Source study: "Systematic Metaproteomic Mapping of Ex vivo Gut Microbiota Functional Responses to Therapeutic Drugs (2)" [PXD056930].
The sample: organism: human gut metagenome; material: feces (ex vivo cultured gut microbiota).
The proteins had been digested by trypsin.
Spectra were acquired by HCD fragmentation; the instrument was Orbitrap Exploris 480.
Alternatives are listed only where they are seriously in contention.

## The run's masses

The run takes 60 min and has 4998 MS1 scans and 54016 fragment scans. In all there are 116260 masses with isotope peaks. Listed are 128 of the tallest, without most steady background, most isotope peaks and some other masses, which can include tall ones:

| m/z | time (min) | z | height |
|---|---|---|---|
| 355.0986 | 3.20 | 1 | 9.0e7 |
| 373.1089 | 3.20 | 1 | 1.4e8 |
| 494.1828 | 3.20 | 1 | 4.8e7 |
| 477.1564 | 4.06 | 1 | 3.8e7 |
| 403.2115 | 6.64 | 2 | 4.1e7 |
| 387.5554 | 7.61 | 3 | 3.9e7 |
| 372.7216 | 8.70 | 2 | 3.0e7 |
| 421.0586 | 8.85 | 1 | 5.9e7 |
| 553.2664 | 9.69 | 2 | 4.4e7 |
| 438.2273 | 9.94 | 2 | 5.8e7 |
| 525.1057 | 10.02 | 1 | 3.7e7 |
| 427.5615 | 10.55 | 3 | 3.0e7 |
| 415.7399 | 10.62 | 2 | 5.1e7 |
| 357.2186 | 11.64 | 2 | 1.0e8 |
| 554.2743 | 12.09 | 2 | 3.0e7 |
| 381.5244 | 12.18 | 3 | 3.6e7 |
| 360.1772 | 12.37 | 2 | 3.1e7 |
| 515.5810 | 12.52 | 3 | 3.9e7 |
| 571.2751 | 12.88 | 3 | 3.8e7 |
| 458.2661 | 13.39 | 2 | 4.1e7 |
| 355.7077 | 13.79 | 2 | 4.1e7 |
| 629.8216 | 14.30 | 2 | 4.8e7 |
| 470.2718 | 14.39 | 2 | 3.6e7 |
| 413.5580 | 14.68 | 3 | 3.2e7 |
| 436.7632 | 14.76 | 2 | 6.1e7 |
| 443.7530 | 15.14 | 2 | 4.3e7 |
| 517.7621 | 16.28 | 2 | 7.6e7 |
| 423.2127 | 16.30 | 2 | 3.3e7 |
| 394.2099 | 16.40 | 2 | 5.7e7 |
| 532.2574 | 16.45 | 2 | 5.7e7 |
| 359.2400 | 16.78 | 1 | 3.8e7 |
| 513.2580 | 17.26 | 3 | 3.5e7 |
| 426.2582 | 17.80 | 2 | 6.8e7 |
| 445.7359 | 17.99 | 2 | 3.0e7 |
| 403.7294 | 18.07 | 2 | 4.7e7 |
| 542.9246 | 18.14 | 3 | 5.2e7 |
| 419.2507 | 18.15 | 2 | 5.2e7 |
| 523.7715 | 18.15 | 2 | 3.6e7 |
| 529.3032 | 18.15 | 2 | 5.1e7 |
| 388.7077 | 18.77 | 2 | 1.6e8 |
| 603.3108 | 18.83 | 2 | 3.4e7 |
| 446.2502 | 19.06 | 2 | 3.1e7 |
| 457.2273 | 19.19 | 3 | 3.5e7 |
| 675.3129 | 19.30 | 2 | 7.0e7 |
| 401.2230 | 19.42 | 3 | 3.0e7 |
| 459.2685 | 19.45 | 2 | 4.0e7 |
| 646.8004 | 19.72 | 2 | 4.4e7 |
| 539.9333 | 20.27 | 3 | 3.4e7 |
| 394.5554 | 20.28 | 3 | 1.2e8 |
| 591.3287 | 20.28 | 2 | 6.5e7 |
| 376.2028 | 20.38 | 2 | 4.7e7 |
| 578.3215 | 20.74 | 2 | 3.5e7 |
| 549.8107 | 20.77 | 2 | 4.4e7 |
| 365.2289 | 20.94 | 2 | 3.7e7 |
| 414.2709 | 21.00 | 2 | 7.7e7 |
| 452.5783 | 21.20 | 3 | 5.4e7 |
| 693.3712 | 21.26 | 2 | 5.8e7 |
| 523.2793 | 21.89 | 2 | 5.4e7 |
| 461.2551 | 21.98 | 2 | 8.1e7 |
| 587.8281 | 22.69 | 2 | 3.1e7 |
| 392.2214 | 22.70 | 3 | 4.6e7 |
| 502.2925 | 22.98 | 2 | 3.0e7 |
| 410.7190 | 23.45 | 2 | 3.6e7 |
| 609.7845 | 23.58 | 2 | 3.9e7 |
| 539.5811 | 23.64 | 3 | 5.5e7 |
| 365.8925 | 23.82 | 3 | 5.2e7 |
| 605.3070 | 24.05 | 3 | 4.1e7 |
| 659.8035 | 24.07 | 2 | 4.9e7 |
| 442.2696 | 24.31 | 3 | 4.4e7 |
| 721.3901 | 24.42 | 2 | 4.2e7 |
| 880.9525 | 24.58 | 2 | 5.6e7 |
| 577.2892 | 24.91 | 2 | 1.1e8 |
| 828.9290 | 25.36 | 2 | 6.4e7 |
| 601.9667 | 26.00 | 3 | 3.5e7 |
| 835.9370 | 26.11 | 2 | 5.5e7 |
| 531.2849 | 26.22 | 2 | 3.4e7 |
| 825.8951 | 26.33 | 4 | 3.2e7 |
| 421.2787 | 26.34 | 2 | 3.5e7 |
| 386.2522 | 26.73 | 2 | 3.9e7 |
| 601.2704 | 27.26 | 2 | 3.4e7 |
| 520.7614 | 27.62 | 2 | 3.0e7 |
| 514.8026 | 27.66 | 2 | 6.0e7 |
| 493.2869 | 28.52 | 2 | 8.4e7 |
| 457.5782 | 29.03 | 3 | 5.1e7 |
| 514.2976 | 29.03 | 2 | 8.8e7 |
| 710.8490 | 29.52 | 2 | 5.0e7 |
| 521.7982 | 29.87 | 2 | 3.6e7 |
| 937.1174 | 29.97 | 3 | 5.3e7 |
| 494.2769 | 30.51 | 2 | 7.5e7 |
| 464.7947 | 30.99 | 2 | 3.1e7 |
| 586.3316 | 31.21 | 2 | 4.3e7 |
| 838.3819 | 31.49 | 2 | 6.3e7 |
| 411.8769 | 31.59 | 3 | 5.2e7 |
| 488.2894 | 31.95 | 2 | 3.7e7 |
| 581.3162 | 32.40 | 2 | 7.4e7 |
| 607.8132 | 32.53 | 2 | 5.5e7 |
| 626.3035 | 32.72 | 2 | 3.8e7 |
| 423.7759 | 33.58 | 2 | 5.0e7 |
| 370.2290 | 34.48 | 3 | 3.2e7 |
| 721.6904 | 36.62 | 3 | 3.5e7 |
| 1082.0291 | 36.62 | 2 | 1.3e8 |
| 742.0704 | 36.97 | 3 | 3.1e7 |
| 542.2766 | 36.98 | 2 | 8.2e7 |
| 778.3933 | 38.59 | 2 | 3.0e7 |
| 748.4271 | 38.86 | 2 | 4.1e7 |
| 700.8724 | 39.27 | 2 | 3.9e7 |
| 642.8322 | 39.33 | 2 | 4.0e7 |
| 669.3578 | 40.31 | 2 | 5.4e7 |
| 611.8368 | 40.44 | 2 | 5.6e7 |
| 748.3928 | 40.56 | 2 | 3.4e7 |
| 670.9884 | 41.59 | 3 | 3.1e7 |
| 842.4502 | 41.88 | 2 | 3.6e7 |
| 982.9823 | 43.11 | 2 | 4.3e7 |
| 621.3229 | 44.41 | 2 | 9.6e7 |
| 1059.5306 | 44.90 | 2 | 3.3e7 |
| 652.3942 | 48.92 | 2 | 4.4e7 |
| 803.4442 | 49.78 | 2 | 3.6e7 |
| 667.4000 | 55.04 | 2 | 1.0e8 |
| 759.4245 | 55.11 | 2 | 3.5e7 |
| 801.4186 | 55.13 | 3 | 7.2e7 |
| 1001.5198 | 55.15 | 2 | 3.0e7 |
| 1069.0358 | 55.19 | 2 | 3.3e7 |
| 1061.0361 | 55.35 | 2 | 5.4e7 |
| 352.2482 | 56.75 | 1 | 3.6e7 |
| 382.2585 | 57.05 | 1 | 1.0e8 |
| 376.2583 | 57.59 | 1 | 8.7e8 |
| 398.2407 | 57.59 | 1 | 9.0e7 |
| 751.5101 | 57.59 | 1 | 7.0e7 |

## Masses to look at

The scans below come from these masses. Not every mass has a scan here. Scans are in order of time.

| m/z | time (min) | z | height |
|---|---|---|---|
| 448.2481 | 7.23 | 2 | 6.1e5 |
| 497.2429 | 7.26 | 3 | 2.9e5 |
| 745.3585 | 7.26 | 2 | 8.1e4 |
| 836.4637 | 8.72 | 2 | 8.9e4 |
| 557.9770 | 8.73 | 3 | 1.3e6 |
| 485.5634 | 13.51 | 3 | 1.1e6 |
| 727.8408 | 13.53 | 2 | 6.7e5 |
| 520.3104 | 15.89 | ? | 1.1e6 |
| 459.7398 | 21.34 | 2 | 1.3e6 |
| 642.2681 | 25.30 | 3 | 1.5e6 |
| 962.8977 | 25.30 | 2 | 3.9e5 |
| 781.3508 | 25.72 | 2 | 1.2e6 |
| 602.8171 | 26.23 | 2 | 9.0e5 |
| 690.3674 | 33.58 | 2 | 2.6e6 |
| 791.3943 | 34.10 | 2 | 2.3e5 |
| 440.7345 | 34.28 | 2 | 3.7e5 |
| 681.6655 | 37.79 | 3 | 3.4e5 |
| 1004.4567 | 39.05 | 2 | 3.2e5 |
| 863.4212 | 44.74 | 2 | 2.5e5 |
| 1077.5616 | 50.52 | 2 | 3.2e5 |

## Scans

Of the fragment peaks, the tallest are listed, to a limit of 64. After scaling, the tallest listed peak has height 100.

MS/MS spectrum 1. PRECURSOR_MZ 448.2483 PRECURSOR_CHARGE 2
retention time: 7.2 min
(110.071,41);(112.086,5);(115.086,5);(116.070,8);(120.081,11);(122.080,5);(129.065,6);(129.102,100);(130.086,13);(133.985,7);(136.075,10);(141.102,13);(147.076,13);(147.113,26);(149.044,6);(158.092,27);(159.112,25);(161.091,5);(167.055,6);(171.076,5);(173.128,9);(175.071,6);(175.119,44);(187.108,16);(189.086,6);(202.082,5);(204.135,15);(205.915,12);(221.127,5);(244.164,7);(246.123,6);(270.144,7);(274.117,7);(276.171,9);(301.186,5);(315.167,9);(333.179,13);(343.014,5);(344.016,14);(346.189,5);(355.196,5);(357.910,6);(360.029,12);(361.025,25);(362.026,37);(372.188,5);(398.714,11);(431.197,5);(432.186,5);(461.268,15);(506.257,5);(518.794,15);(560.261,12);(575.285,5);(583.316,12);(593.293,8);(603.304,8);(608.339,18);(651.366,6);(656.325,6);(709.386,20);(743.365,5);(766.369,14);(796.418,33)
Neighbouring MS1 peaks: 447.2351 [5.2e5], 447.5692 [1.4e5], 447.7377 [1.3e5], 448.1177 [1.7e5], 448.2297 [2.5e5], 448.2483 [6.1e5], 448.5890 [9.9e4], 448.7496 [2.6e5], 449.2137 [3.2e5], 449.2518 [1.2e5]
Fragment matches: 147.113 (y(1)), 204.135 (y(2)), 333.179 (y(3)), 461.268 (y(4)), 608.339 (y(5)), 709.386 (y(6)), 355.196 (y(6)++), 796.418 (y(7)), 398.714 (y(7)++), 187.108 (b(2)), 129.102 (y(1)-H2O), 130.086 (y(1)-NH3), 315.167 (y(3)-H2O), 346.189 (y(6)-H2O++), 270.144 (b(3)-H2O), 159.112 (a(2)), 506.257 (internal-TFKE), 120.081 (imm(F))
Possible identities:
1) VSTFKEGK (very strong, 99%)

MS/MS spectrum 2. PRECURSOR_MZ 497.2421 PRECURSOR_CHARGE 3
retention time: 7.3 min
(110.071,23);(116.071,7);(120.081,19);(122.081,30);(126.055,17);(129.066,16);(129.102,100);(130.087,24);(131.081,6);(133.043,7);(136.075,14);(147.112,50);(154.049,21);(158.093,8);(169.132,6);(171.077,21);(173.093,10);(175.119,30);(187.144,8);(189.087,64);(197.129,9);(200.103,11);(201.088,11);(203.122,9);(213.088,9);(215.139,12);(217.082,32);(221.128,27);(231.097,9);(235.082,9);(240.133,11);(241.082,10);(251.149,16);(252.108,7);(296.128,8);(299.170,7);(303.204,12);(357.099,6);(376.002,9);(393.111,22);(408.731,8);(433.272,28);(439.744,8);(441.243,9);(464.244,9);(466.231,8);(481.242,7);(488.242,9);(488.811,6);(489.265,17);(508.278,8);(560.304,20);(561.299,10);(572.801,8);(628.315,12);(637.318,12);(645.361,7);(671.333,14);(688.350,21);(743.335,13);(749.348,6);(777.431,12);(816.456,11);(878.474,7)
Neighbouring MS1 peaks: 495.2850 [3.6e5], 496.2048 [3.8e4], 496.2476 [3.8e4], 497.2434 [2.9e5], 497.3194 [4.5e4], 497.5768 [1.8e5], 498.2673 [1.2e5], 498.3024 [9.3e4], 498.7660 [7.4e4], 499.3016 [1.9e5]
Fragment matches: 147.112 (y(1)), 303.204 (y(3)), 489.265 (y(5)), 560.304 (y(6)), 816.456 (y(8)), 408.731 (y(8)++), 508.278 (y(10)++), 572.801 (y(11)++), 637.318 (y(12)++), 217.082 (b(2)), 129.102 (y(1)-H2O), 130.087 (y(1)-NH3), 671.333 (y(7)-NH3), 464.244 (y(9)-NH3++), 628.315 (y(12)-H2O++), 189.087 (a(2))
Possible identities:
1) SEEEAQKQAGEGVK (very strong, 99%)

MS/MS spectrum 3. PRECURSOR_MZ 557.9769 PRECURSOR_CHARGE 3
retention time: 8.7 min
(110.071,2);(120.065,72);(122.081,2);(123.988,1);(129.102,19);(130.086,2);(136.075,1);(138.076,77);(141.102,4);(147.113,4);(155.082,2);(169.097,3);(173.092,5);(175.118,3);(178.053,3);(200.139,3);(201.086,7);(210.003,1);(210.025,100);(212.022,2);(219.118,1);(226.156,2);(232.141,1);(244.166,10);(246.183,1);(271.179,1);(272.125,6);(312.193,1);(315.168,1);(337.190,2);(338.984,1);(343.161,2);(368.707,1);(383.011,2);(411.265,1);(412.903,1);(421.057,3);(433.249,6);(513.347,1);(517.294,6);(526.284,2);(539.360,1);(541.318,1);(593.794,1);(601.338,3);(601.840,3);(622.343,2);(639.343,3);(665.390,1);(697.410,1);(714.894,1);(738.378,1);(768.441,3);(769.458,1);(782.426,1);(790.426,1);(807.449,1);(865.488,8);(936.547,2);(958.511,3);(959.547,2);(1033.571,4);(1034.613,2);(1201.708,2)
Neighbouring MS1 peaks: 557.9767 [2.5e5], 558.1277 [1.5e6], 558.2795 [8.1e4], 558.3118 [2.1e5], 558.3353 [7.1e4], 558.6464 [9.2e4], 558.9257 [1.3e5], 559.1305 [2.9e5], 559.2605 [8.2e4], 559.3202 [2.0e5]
Fragment matches: 147.113 (y(1)), 244.166 (y(2)), 697.410 (y(6)), 768.441 (y(7)), 865.488 (y(8)), 433.249 (y(8)++), 1033.571 (y(10)), 517.294 (y(10)++), 601.338 (y(12)++), 665.390 (y(13)++), 201.086 (b(2)), 272.125 (b(3)), 343.161 (b(4)), 639.343 (b(7)), 368.707 (b(8)++), 807.449 (b(9)), 601.840 (b(13)++), 714.894 (b(15)++), 129.102 (y(1)-H2O), 130.086 (y(1)-NH3), 226.156 (y(2)-H2O), 958.511 (b(11)-NH3), 173.092 (a(2)), 315.168 (a(4))
Possible identities:
1) AEAAKPAPAPAARPEPK (very strong, 99%)

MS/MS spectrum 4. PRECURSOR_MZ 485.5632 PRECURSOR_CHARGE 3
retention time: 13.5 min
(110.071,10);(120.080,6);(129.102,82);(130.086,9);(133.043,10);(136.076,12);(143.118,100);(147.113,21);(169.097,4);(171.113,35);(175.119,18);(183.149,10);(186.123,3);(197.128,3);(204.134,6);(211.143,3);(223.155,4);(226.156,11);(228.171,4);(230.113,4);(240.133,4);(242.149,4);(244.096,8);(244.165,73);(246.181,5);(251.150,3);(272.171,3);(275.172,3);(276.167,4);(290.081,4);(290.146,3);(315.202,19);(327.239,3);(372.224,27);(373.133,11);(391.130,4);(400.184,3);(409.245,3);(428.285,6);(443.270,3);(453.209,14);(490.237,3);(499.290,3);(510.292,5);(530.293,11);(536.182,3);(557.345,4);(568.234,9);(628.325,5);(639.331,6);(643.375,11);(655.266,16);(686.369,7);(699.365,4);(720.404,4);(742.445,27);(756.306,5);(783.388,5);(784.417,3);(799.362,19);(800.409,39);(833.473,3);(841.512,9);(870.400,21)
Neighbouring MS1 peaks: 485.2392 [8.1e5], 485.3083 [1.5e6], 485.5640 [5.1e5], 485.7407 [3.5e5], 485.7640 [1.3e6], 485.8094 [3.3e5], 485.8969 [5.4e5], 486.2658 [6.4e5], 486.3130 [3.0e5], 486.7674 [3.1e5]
Fragment matches: 175.119 (y(1)), 290.146 (y(2)), 453.209 (y(3)), 568.234 (y(4)), 655.266 (y(5)), 756.306 (y(6)), 499.290 (b(4)), 628.325 (b(5)), 699.365 (b(6)), 800.409 (b(7)), 240.133 (b(2)-NH3), 120.080 (b(2)-H2O++), 783.388 (b(7)-NH3), 136.076 (imm(Y))
Possible identities:
1) KQIEEATSDYDR (very strong, 99%)
Looks chimeric with: VAC[+57.0215]ETYVK [z=2] - 147.113 (y(1)), 171.113 (b(2)), 246.181 (y(2)), 409.245 (y(3)), 510.292 (y(4)), 639.331 (y(5)), 799.362 (y(6)), 870.400 (y(7))

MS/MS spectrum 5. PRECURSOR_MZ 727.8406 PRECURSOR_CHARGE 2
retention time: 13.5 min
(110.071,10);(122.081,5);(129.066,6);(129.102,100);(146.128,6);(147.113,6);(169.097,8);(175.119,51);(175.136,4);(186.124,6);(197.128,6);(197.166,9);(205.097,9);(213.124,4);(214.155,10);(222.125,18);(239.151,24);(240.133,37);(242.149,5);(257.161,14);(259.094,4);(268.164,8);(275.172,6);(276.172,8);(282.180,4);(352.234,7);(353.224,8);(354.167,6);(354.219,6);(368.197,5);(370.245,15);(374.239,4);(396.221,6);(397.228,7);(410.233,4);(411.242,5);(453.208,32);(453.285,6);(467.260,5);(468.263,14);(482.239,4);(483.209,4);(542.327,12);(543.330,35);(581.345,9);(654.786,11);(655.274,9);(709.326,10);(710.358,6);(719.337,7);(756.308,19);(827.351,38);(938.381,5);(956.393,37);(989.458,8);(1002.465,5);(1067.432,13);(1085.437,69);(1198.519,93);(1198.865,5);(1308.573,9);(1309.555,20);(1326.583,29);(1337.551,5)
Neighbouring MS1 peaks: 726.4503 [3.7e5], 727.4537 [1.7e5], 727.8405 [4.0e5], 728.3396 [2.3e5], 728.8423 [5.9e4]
Same neutral mass as scan 4, in a different charge state and at about the same time. The peaks in common include that scan's y(1), y(3) and y(6).
Fragment matches: 175.119 (y(1)), 453.208 (y(3)), 756.308 (y(6)), 827.351 (y(7)), 956.393 (y(8)), 1085.437 (y(9)), 1198.519 (y(10)), 1326.583 (y(11)), 257.161 (b(2)), 370.245 (b(3)), 1002.465 (b(9)), 938.381 (y(8)-H2O), 1067.432 (y(9)-H2O), 1308.573 (y(11)-H2O), 1309.555 (y(11)-NH3), 654.786 (y(11)-H2O++), 239.151 (b(2)-H2O), 240.133 (b(2)-NH3), 352.234 (b(3)-H2O), 214.155 (internal-QI-CO), 242.149 (internal-QI), 259.094 (internal-EE)
Possible identities:
1) KQIEEATSDYDR (very strong, 99%)

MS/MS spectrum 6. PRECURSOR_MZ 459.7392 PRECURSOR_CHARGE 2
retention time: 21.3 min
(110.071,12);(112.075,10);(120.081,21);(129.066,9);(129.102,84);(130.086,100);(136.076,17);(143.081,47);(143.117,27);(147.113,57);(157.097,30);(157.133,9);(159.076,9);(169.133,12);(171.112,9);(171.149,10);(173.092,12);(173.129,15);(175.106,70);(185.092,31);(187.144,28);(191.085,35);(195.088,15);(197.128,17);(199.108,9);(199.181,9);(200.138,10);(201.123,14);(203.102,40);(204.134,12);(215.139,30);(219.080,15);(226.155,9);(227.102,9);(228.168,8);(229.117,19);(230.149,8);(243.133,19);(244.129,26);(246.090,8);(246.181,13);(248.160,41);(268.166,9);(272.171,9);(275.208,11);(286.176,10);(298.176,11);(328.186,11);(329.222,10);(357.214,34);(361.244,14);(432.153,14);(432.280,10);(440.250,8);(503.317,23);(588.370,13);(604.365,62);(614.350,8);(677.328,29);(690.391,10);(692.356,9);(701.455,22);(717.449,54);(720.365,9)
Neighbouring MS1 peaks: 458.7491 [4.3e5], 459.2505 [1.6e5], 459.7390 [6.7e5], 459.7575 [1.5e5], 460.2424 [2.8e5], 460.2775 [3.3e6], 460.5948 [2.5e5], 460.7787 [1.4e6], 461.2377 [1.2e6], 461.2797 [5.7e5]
Fragment matches: 147.113 (y(1)), 246.181 (y(2)), 677.328 (y(6)), 129.066 (b(2)), 129.102 (y(1)-H2O), 130.086 (y(1)-NH3), 228.168 (y(2)-H2O)
Possible identities:
1) AGINMDAVK (very strong, 98%)

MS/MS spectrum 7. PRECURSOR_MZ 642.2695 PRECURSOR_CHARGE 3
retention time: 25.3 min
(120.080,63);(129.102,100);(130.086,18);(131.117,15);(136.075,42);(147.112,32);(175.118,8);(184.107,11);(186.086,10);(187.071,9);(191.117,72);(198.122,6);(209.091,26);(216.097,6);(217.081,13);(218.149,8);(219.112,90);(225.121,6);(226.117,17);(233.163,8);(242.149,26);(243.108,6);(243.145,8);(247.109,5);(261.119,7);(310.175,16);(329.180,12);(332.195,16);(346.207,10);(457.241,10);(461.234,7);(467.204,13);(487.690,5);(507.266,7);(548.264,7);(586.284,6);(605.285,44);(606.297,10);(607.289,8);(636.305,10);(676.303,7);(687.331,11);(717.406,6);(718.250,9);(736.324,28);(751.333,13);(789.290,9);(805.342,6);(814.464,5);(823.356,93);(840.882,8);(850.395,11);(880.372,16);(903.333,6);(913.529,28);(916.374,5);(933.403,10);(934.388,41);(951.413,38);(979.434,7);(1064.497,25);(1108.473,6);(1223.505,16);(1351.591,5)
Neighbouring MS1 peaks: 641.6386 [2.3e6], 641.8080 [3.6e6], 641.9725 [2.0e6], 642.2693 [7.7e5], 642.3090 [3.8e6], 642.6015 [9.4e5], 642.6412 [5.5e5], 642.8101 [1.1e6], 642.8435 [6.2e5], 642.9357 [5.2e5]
Fragment matches: 175.118 (y(1)), 507.266 (y(4)), 636.305 (y(5)), 751.333 (y(6)), 880.372 (y(7)), 951.413 (y(8)), 718.250 (b(6)), 789.290 (b(7)), 903.333 (b(8)), 487.690 (b(9)++), 933.403 (y(8)-H2O), 934.388 (y(8)-NH3), 467.204 (y(8)-H2O++), 120.080 (imm(F))
Possible identities:
1) FHSDC[+57.0215]AANAAEDEFNAR (very strong, 99%)

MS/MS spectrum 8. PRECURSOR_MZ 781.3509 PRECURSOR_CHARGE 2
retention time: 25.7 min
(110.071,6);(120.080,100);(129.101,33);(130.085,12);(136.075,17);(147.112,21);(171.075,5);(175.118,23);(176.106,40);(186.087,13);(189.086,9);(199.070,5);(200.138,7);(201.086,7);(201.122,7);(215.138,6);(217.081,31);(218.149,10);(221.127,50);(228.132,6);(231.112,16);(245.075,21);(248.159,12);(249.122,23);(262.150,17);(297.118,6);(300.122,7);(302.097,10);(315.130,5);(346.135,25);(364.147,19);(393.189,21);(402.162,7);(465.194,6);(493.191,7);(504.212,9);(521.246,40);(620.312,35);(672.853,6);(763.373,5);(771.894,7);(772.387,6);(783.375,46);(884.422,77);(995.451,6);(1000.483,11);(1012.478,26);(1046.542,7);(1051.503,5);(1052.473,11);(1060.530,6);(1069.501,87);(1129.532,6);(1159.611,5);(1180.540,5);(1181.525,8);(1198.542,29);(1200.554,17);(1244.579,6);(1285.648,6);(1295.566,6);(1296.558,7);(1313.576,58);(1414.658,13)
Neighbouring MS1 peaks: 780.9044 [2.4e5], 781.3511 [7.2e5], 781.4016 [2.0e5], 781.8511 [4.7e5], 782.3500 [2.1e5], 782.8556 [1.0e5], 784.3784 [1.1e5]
Fragment matches: 175.118 (y(1)), 262.150 (y(2)), 393.189 (y(3)), 521.246 (y(4)), 620.312 (y(5)), 783.375 (y(6)), 884.422 (y(7)), 1012.478 (y(8)), 1069.501 (y(9)), 1198.542 (y(10)), 1313.576 (y(11)), 249.122 (b(2)), 364.147 (b(3)), 493.191 (b(4)), 995.451 (y(8)-NH3), 1052.473 (y(9)-NH3), 1180.540 (y(10)-H2O), 1181.525 (y(10)-NH3), 1295.566 (y(11)-H2O), 231.112 (b(2)-H2O), 346.135 (b(3)-H2O), 221.127 (a(2)), 465.194 (a(4)), 186.087 (internal-GQ), 189.086 (internal-TD-CO), 199.070 (internal-TD-H2O), 200.138 (internal-VQ-CO), 217.081 (internal-TD), 228.132 (internal-VQ), 245.075 (internal-DE), 297.118 (internal-EGQ-H2O), 302.097 (internal-DEG), 315.130 (internal-EGQ), 120.080 (imm(F)), 136.075 (imm(Y)), 1296.558 (y(11)-H2O iso1)
Possible identities:
1) FTDEGQTYVQMSR (very strong, 99%)

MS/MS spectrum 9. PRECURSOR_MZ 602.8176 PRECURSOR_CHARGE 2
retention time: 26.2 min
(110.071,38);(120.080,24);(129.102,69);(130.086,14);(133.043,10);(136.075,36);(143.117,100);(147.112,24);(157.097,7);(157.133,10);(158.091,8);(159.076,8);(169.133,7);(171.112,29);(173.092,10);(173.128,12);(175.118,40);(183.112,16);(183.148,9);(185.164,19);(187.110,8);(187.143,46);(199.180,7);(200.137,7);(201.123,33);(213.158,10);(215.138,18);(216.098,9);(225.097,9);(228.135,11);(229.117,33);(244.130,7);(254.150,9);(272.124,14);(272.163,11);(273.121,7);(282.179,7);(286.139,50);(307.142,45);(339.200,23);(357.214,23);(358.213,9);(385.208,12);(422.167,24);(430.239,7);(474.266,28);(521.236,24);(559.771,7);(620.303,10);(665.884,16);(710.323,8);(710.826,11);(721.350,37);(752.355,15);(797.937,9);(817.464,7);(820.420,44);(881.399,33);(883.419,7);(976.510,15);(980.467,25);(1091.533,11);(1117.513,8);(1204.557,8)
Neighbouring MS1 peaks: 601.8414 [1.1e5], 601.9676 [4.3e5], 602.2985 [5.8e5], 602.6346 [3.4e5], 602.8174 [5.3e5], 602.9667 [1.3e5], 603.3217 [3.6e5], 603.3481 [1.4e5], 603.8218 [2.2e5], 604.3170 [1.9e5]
Fragment matches: 147.112 (y(1)), 307.142 (y(2)), 422.167 (y(3)), 521.236 (y(4)), 620.303 (y(5)), 721.350 (y(6)), 820.420 (y(7)), 976.510 (y(9)), 1091.533 (y(10)), 229.117 (b(2)), 286.139 (b(3)), 385.208 (b(4)), 129.102 (y(1)-H2O), 130.086 (y(1)-NH3), 201.123 (a(2)), 357.214 (a(4)), 272.124 (internal-DGV), 133.043 (imm(C(cam)))
Possible identities:
1) LDGVVTVVDC[+57.0215]K (very strong, 99%)

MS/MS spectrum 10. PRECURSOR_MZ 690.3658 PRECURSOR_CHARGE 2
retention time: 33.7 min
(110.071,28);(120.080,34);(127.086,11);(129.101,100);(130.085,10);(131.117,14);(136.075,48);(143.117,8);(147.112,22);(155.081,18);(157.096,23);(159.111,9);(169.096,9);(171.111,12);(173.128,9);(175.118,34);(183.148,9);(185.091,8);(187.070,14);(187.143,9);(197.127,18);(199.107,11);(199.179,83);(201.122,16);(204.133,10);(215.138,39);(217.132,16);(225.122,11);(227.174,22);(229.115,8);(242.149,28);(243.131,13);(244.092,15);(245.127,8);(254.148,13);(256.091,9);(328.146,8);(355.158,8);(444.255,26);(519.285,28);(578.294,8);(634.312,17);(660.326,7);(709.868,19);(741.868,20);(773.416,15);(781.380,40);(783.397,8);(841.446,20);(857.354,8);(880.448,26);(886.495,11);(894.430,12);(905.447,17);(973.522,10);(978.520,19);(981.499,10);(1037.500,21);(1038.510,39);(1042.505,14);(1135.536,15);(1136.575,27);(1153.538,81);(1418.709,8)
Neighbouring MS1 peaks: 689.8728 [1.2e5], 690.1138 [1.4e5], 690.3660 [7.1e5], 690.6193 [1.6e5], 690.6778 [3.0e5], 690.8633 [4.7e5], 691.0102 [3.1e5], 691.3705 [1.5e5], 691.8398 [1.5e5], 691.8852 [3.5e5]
Fragment matches: 175.118 (y(1)), 519.285 (y(5)), 634.312 (y(6)), 781.380 (y(7)), 880.448 (y(8)), 981.499 (y(9)), 1038.510 (y(10)), 1153.538 (y(11)), 227.174 (b(2)), 1135.536 (y(11)-H2O), 199.179 (a(2)), 120.080 (imm(F))
Possible identities:
1) LIDGTVFDSSVAR (very strong, 99%)

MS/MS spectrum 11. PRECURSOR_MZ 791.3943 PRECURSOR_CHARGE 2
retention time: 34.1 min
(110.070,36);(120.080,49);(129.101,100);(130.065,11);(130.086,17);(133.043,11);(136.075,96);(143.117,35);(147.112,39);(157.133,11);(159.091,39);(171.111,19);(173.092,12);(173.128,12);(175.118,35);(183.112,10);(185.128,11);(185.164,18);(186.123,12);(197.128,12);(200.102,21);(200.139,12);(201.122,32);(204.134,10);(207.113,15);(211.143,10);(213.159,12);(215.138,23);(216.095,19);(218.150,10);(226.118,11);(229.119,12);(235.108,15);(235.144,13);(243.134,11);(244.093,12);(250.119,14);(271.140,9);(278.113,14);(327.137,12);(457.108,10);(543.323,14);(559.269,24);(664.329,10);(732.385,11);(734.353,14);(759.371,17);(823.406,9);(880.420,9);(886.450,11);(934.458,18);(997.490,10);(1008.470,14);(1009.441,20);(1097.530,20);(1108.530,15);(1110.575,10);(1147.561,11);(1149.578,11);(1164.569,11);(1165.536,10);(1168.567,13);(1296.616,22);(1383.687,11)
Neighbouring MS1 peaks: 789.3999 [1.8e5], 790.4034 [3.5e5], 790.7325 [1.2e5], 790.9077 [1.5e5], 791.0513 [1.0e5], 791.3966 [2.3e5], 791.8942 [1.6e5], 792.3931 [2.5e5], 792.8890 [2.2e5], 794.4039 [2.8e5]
Fragment matches: -
Possible identities: unknown

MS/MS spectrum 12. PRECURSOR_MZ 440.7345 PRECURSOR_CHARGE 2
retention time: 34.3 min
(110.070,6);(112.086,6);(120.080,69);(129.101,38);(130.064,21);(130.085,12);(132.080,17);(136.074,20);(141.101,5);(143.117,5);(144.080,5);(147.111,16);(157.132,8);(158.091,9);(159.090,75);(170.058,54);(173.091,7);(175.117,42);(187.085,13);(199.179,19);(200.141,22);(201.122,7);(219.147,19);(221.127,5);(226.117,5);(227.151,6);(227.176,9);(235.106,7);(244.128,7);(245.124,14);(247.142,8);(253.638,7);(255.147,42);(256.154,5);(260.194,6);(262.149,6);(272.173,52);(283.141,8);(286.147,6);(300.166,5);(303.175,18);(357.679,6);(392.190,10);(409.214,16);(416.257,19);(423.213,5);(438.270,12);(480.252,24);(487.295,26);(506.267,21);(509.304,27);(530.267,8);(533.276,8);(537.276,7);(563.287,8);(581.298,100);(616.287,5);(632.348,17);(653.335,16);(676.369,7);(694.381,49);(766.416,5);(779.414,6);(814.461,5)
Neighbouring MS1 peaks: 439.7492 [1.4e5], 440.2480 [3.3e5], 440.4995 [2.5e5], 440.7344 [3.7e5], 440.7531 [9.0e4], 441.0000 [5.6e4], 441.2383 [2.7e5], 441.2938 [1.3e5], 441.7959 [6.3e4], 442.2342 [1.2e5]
Fragment matches: 175.117 (y(1)), 262.149 (y(2)), 409.214 (y(3)), 480.252 (y(4)), 581.298 (y(5)), 694.381 (y(6)), 300.166 (b(2)), 158.091 (y(1)-NH3), 245.124 (y(2)-NH3), 392.190 (y(3)-NH3), 563.287 (y(5)-H2O), 676.369 (y(6)-H2O), 272.173 (a(2)), 173.091 (internal-TA), 235.106 (internal-FS), 112.086 (imm(R-NH3)), 120.080 (imm(F)), 159.090 (imm(W))
Possible identities:
1) WLTAFSR (very strong, 98%)

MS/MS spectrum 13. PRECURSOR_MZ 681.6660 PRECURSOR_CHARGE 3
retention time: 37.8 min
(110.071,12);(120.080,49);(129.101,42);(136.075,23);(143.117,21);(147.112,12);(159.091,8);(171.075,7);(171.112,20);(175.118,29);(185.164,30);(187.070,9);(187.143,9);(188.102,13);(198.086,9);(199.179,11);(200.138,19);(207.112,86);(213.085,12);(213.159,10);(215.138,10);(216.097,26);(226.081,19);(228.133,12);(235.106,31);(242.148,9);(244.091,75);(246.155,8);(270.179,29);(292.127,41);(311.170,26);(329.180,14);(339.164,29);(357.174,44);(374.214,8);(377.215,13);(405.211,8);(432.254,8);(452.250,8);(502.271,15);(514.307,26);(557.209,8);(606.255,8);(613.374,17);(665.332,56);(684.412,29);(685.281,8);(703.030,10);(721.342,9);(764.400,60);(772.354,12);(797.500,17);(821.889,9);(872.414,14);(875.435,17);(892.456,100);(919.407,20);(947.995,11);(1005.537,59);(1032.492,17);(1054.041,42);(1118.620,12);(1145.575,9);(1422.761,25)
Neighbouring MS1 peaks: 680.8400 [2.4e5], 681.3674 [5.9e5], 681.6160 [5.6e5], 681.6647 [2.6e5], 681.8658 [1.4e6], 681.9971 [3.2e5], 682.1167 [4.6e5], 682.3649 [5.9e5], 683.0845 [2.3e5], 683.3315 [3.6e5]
Fragment matches: 175.118 (y(1)), 432.254 (y(4)), 721.342 (y(7)), 772.354 (y(13)++), 821.889 (y(14)++), 872.414 (y(15)++), 187.070 (b(2)), 120.080 (imm(F))
Possible identities:
1) EGLTVFRDQEFSSDLGSR (strong, 90%)

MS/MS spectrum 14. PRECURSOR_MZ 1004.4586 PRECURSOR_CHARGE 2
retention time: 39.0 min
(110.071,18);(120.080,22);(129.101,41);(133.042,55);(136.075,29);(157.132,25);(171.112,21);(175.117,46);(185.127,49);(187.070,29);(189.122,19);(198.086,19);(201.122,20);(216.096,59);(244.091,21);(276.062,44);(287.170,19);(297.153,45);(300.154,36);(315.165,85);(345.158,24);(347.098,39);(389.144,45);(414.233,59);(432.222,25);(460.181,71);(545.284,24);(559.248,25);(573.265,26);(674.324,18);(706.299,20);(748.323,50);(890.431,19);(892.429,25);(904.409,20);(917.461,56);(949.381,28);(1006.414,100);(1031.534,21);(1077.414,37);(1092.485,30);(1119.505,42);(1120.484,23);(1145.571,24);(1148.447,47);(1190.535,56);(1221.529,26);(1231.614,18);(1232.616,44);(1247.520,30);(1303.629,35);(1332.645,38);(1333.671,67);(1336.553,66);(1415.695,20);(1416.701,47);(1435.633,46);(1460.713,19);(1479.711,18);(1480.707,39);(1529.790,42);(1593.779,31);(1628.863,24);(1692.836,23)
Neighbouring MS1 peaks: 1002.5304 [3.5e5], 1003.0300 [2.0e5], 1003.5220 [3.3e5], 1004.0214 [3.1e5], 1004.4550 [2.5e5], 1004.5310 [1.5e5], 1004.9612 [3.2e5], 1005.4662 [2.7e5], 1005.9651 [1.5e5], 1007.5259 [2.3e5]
Fragment matches: 189.122 (y(2)), 748.323 (y(7)), 1092.485 (y(10)), 1221.529 (y(11)), 1336.553 (y(12)), 1435.633 (y(13)), 185.127 (b(2)), 345.158 (b(3)), 460.181 (b(4)), 573.265 (b(5)), 171.112 (y(2)-H2O), 157.132 (a(2)), 133.042 (imm(C(cam)))
Possible identities:
1) IAC[+57.0215]DLVDEGMRTEEEAVA (very strong, 99%)

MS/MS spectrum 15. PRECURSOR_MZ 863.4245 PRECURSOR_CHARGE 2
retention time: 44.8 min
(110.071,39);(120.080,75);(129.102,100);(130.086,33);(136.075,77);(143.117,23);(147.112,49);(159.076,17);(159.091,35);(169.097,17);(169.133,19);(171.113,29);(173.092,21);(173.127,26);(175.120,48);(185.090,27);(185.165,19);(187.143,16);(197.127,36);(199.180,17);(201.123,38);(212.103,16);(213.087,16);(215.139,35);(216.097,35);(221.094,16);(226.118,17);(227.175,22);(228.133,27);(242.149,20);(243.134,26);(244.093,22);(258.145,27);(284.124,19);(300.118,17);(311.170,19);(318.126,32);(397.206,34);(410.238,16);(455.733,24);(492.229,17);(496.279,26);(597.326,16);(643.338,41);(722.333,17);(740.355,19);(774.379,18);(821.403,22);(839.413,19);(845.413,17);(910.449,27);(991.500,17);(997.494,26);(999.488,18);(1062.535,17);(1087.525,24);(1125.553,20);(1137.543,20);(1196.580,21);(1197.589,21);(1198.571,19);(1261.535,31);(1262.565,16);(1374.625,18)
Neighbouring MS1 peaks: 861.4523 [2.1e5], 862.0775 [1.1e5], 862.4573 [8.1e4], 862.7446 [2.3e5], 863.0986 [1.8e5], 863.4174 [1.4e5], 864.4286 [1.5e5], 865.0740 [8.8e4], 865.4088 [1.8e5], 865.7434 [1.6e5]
Fragment matches: 175.120 (y(1)), 740.355 (y(6)), 839.413 (y(7)), 910.449 (y(8)), 455.733 (y(8)++), 997.494 (y(9)), 1125.553 (y(10)), 1196.580 (y(11)), 215.139 (b(2)), 722.333 (y(6)-H2O), 821.403 (y(7)-H2O), 197.127 (b(2)-H2O), 187.143 (a(2)), 258.145 (internal-SAV), 136.075 (imm(Y)), 159.091 (imm(W)), 1197.589 (y(11) iso1)
Possible identities:
1) ITEWAQSAVSDYLSR (very strong, 99%)

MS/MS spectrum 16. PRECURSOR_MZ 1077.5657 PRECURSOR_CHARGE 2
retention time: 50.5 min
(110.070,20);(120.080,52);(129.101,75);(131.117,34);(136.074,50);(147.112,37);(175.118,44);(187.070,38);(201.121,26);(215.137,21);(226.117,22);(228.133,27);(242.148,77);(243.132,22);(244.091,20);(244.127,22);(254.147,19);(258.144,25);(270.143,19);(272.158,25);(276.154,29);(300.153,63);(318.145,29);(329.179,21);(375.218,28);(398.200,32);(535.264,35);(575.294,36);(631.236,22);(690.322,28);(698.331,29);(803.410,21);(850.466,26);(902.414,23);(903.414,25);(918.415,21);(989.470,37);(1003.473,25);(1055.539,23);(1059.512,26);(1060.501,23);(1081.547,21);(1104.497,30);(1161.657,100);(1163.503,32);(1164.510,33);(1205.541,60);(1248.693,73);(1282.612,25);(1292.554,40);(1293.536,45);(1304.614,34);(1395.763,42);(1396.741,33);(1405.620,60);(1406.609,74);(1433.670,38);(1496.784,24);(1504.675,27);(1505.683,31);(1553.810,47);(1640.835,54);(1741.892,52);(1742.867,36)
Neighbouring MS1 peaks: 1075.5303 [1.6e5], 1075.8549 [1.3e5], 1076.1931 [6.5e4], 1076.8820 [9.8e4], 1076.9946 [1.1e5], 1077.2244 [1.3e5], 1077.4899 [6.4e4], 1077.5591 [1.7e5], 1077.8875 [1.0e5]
Fragment matches: 175.118 (y(1)), 850.466 (y(8)), 1161.657 (y(11)), 1248.693 (y(12)), 1395.763 (y(13)), 1496.784 (y(14)), 1553.810 (y(15)), 1640.835 (y(16)), 1741.892 (y(17)), 187.070 (b(2)), 300.153 (b(3)), 272.158 (a(3)), 120.080 (imm(F)), 136.074 (imm(Y))
Possible identities:
1) EGIITSGTFSPTLGYSIALAR (strong, 90%)
Looks chimeric with: IQSSLVLEQIAKEENIEVTDADIDAEVEK [z=3] - 147.112 (y(1)), 242.148 (b(2)), 276.154 (y(2)), 329.179 (b(3)), 375.218 (y(3)), 690.322 (y(6)), 803.410 (y(7)), 989.470 (y(9)), 1104.497 (y(10)), 1205.541 (y(11)), 1304.614 (y(12))

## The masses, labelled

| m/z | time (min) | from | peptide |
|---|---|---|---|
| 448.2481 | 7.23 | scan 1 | VSTFKEGK |
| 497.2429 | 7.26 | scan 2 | SEEEAQKQAGEGVK |
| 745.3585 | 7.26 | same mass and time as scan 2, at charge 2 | SEEEAQKQAGEGVK |
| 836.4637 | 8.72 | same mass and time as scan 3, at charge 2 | AEAAKPAPAPAARPEPK |
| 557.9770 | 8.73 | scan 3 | AEAAKPAPAPAARPEPK |
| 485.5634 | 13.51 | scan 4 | KQIEEATSDYDR |
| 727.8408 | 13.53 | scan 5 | KQIEEATSDYDR |
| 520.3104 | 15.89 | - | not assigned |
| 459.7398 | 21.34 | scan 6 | AGINMDAVK |
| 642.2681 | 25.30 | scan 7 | FHSDC[+57.0215]AANAAEDEFNAR |
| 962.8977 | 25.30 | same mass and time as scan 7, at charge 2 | FHSDC[+57.0215]AANAAEDEFNAR |
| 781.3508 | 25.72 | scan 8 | FTDEGQTYVQMSR |
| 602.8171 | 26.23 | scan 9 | LDGVVTVVDC[+57.0215]K |
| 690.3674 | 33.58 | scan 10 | LIDGTVFDSSVAR |
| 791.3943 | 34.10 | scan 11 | not assigned |
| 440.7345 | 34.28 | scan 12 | WLTAFSR |
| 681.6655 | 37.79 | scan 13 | EGLTVFRDQEFSSDLGSR |
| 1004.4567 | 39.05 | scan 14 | IAC[+57.0215]DLVDEGMRTEEEAVA |
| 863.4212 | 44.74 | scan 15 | ITEWAQSAVSDYLSR |
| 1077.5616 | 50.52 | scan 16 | EGIITSGTFSPTLGYSIALAR |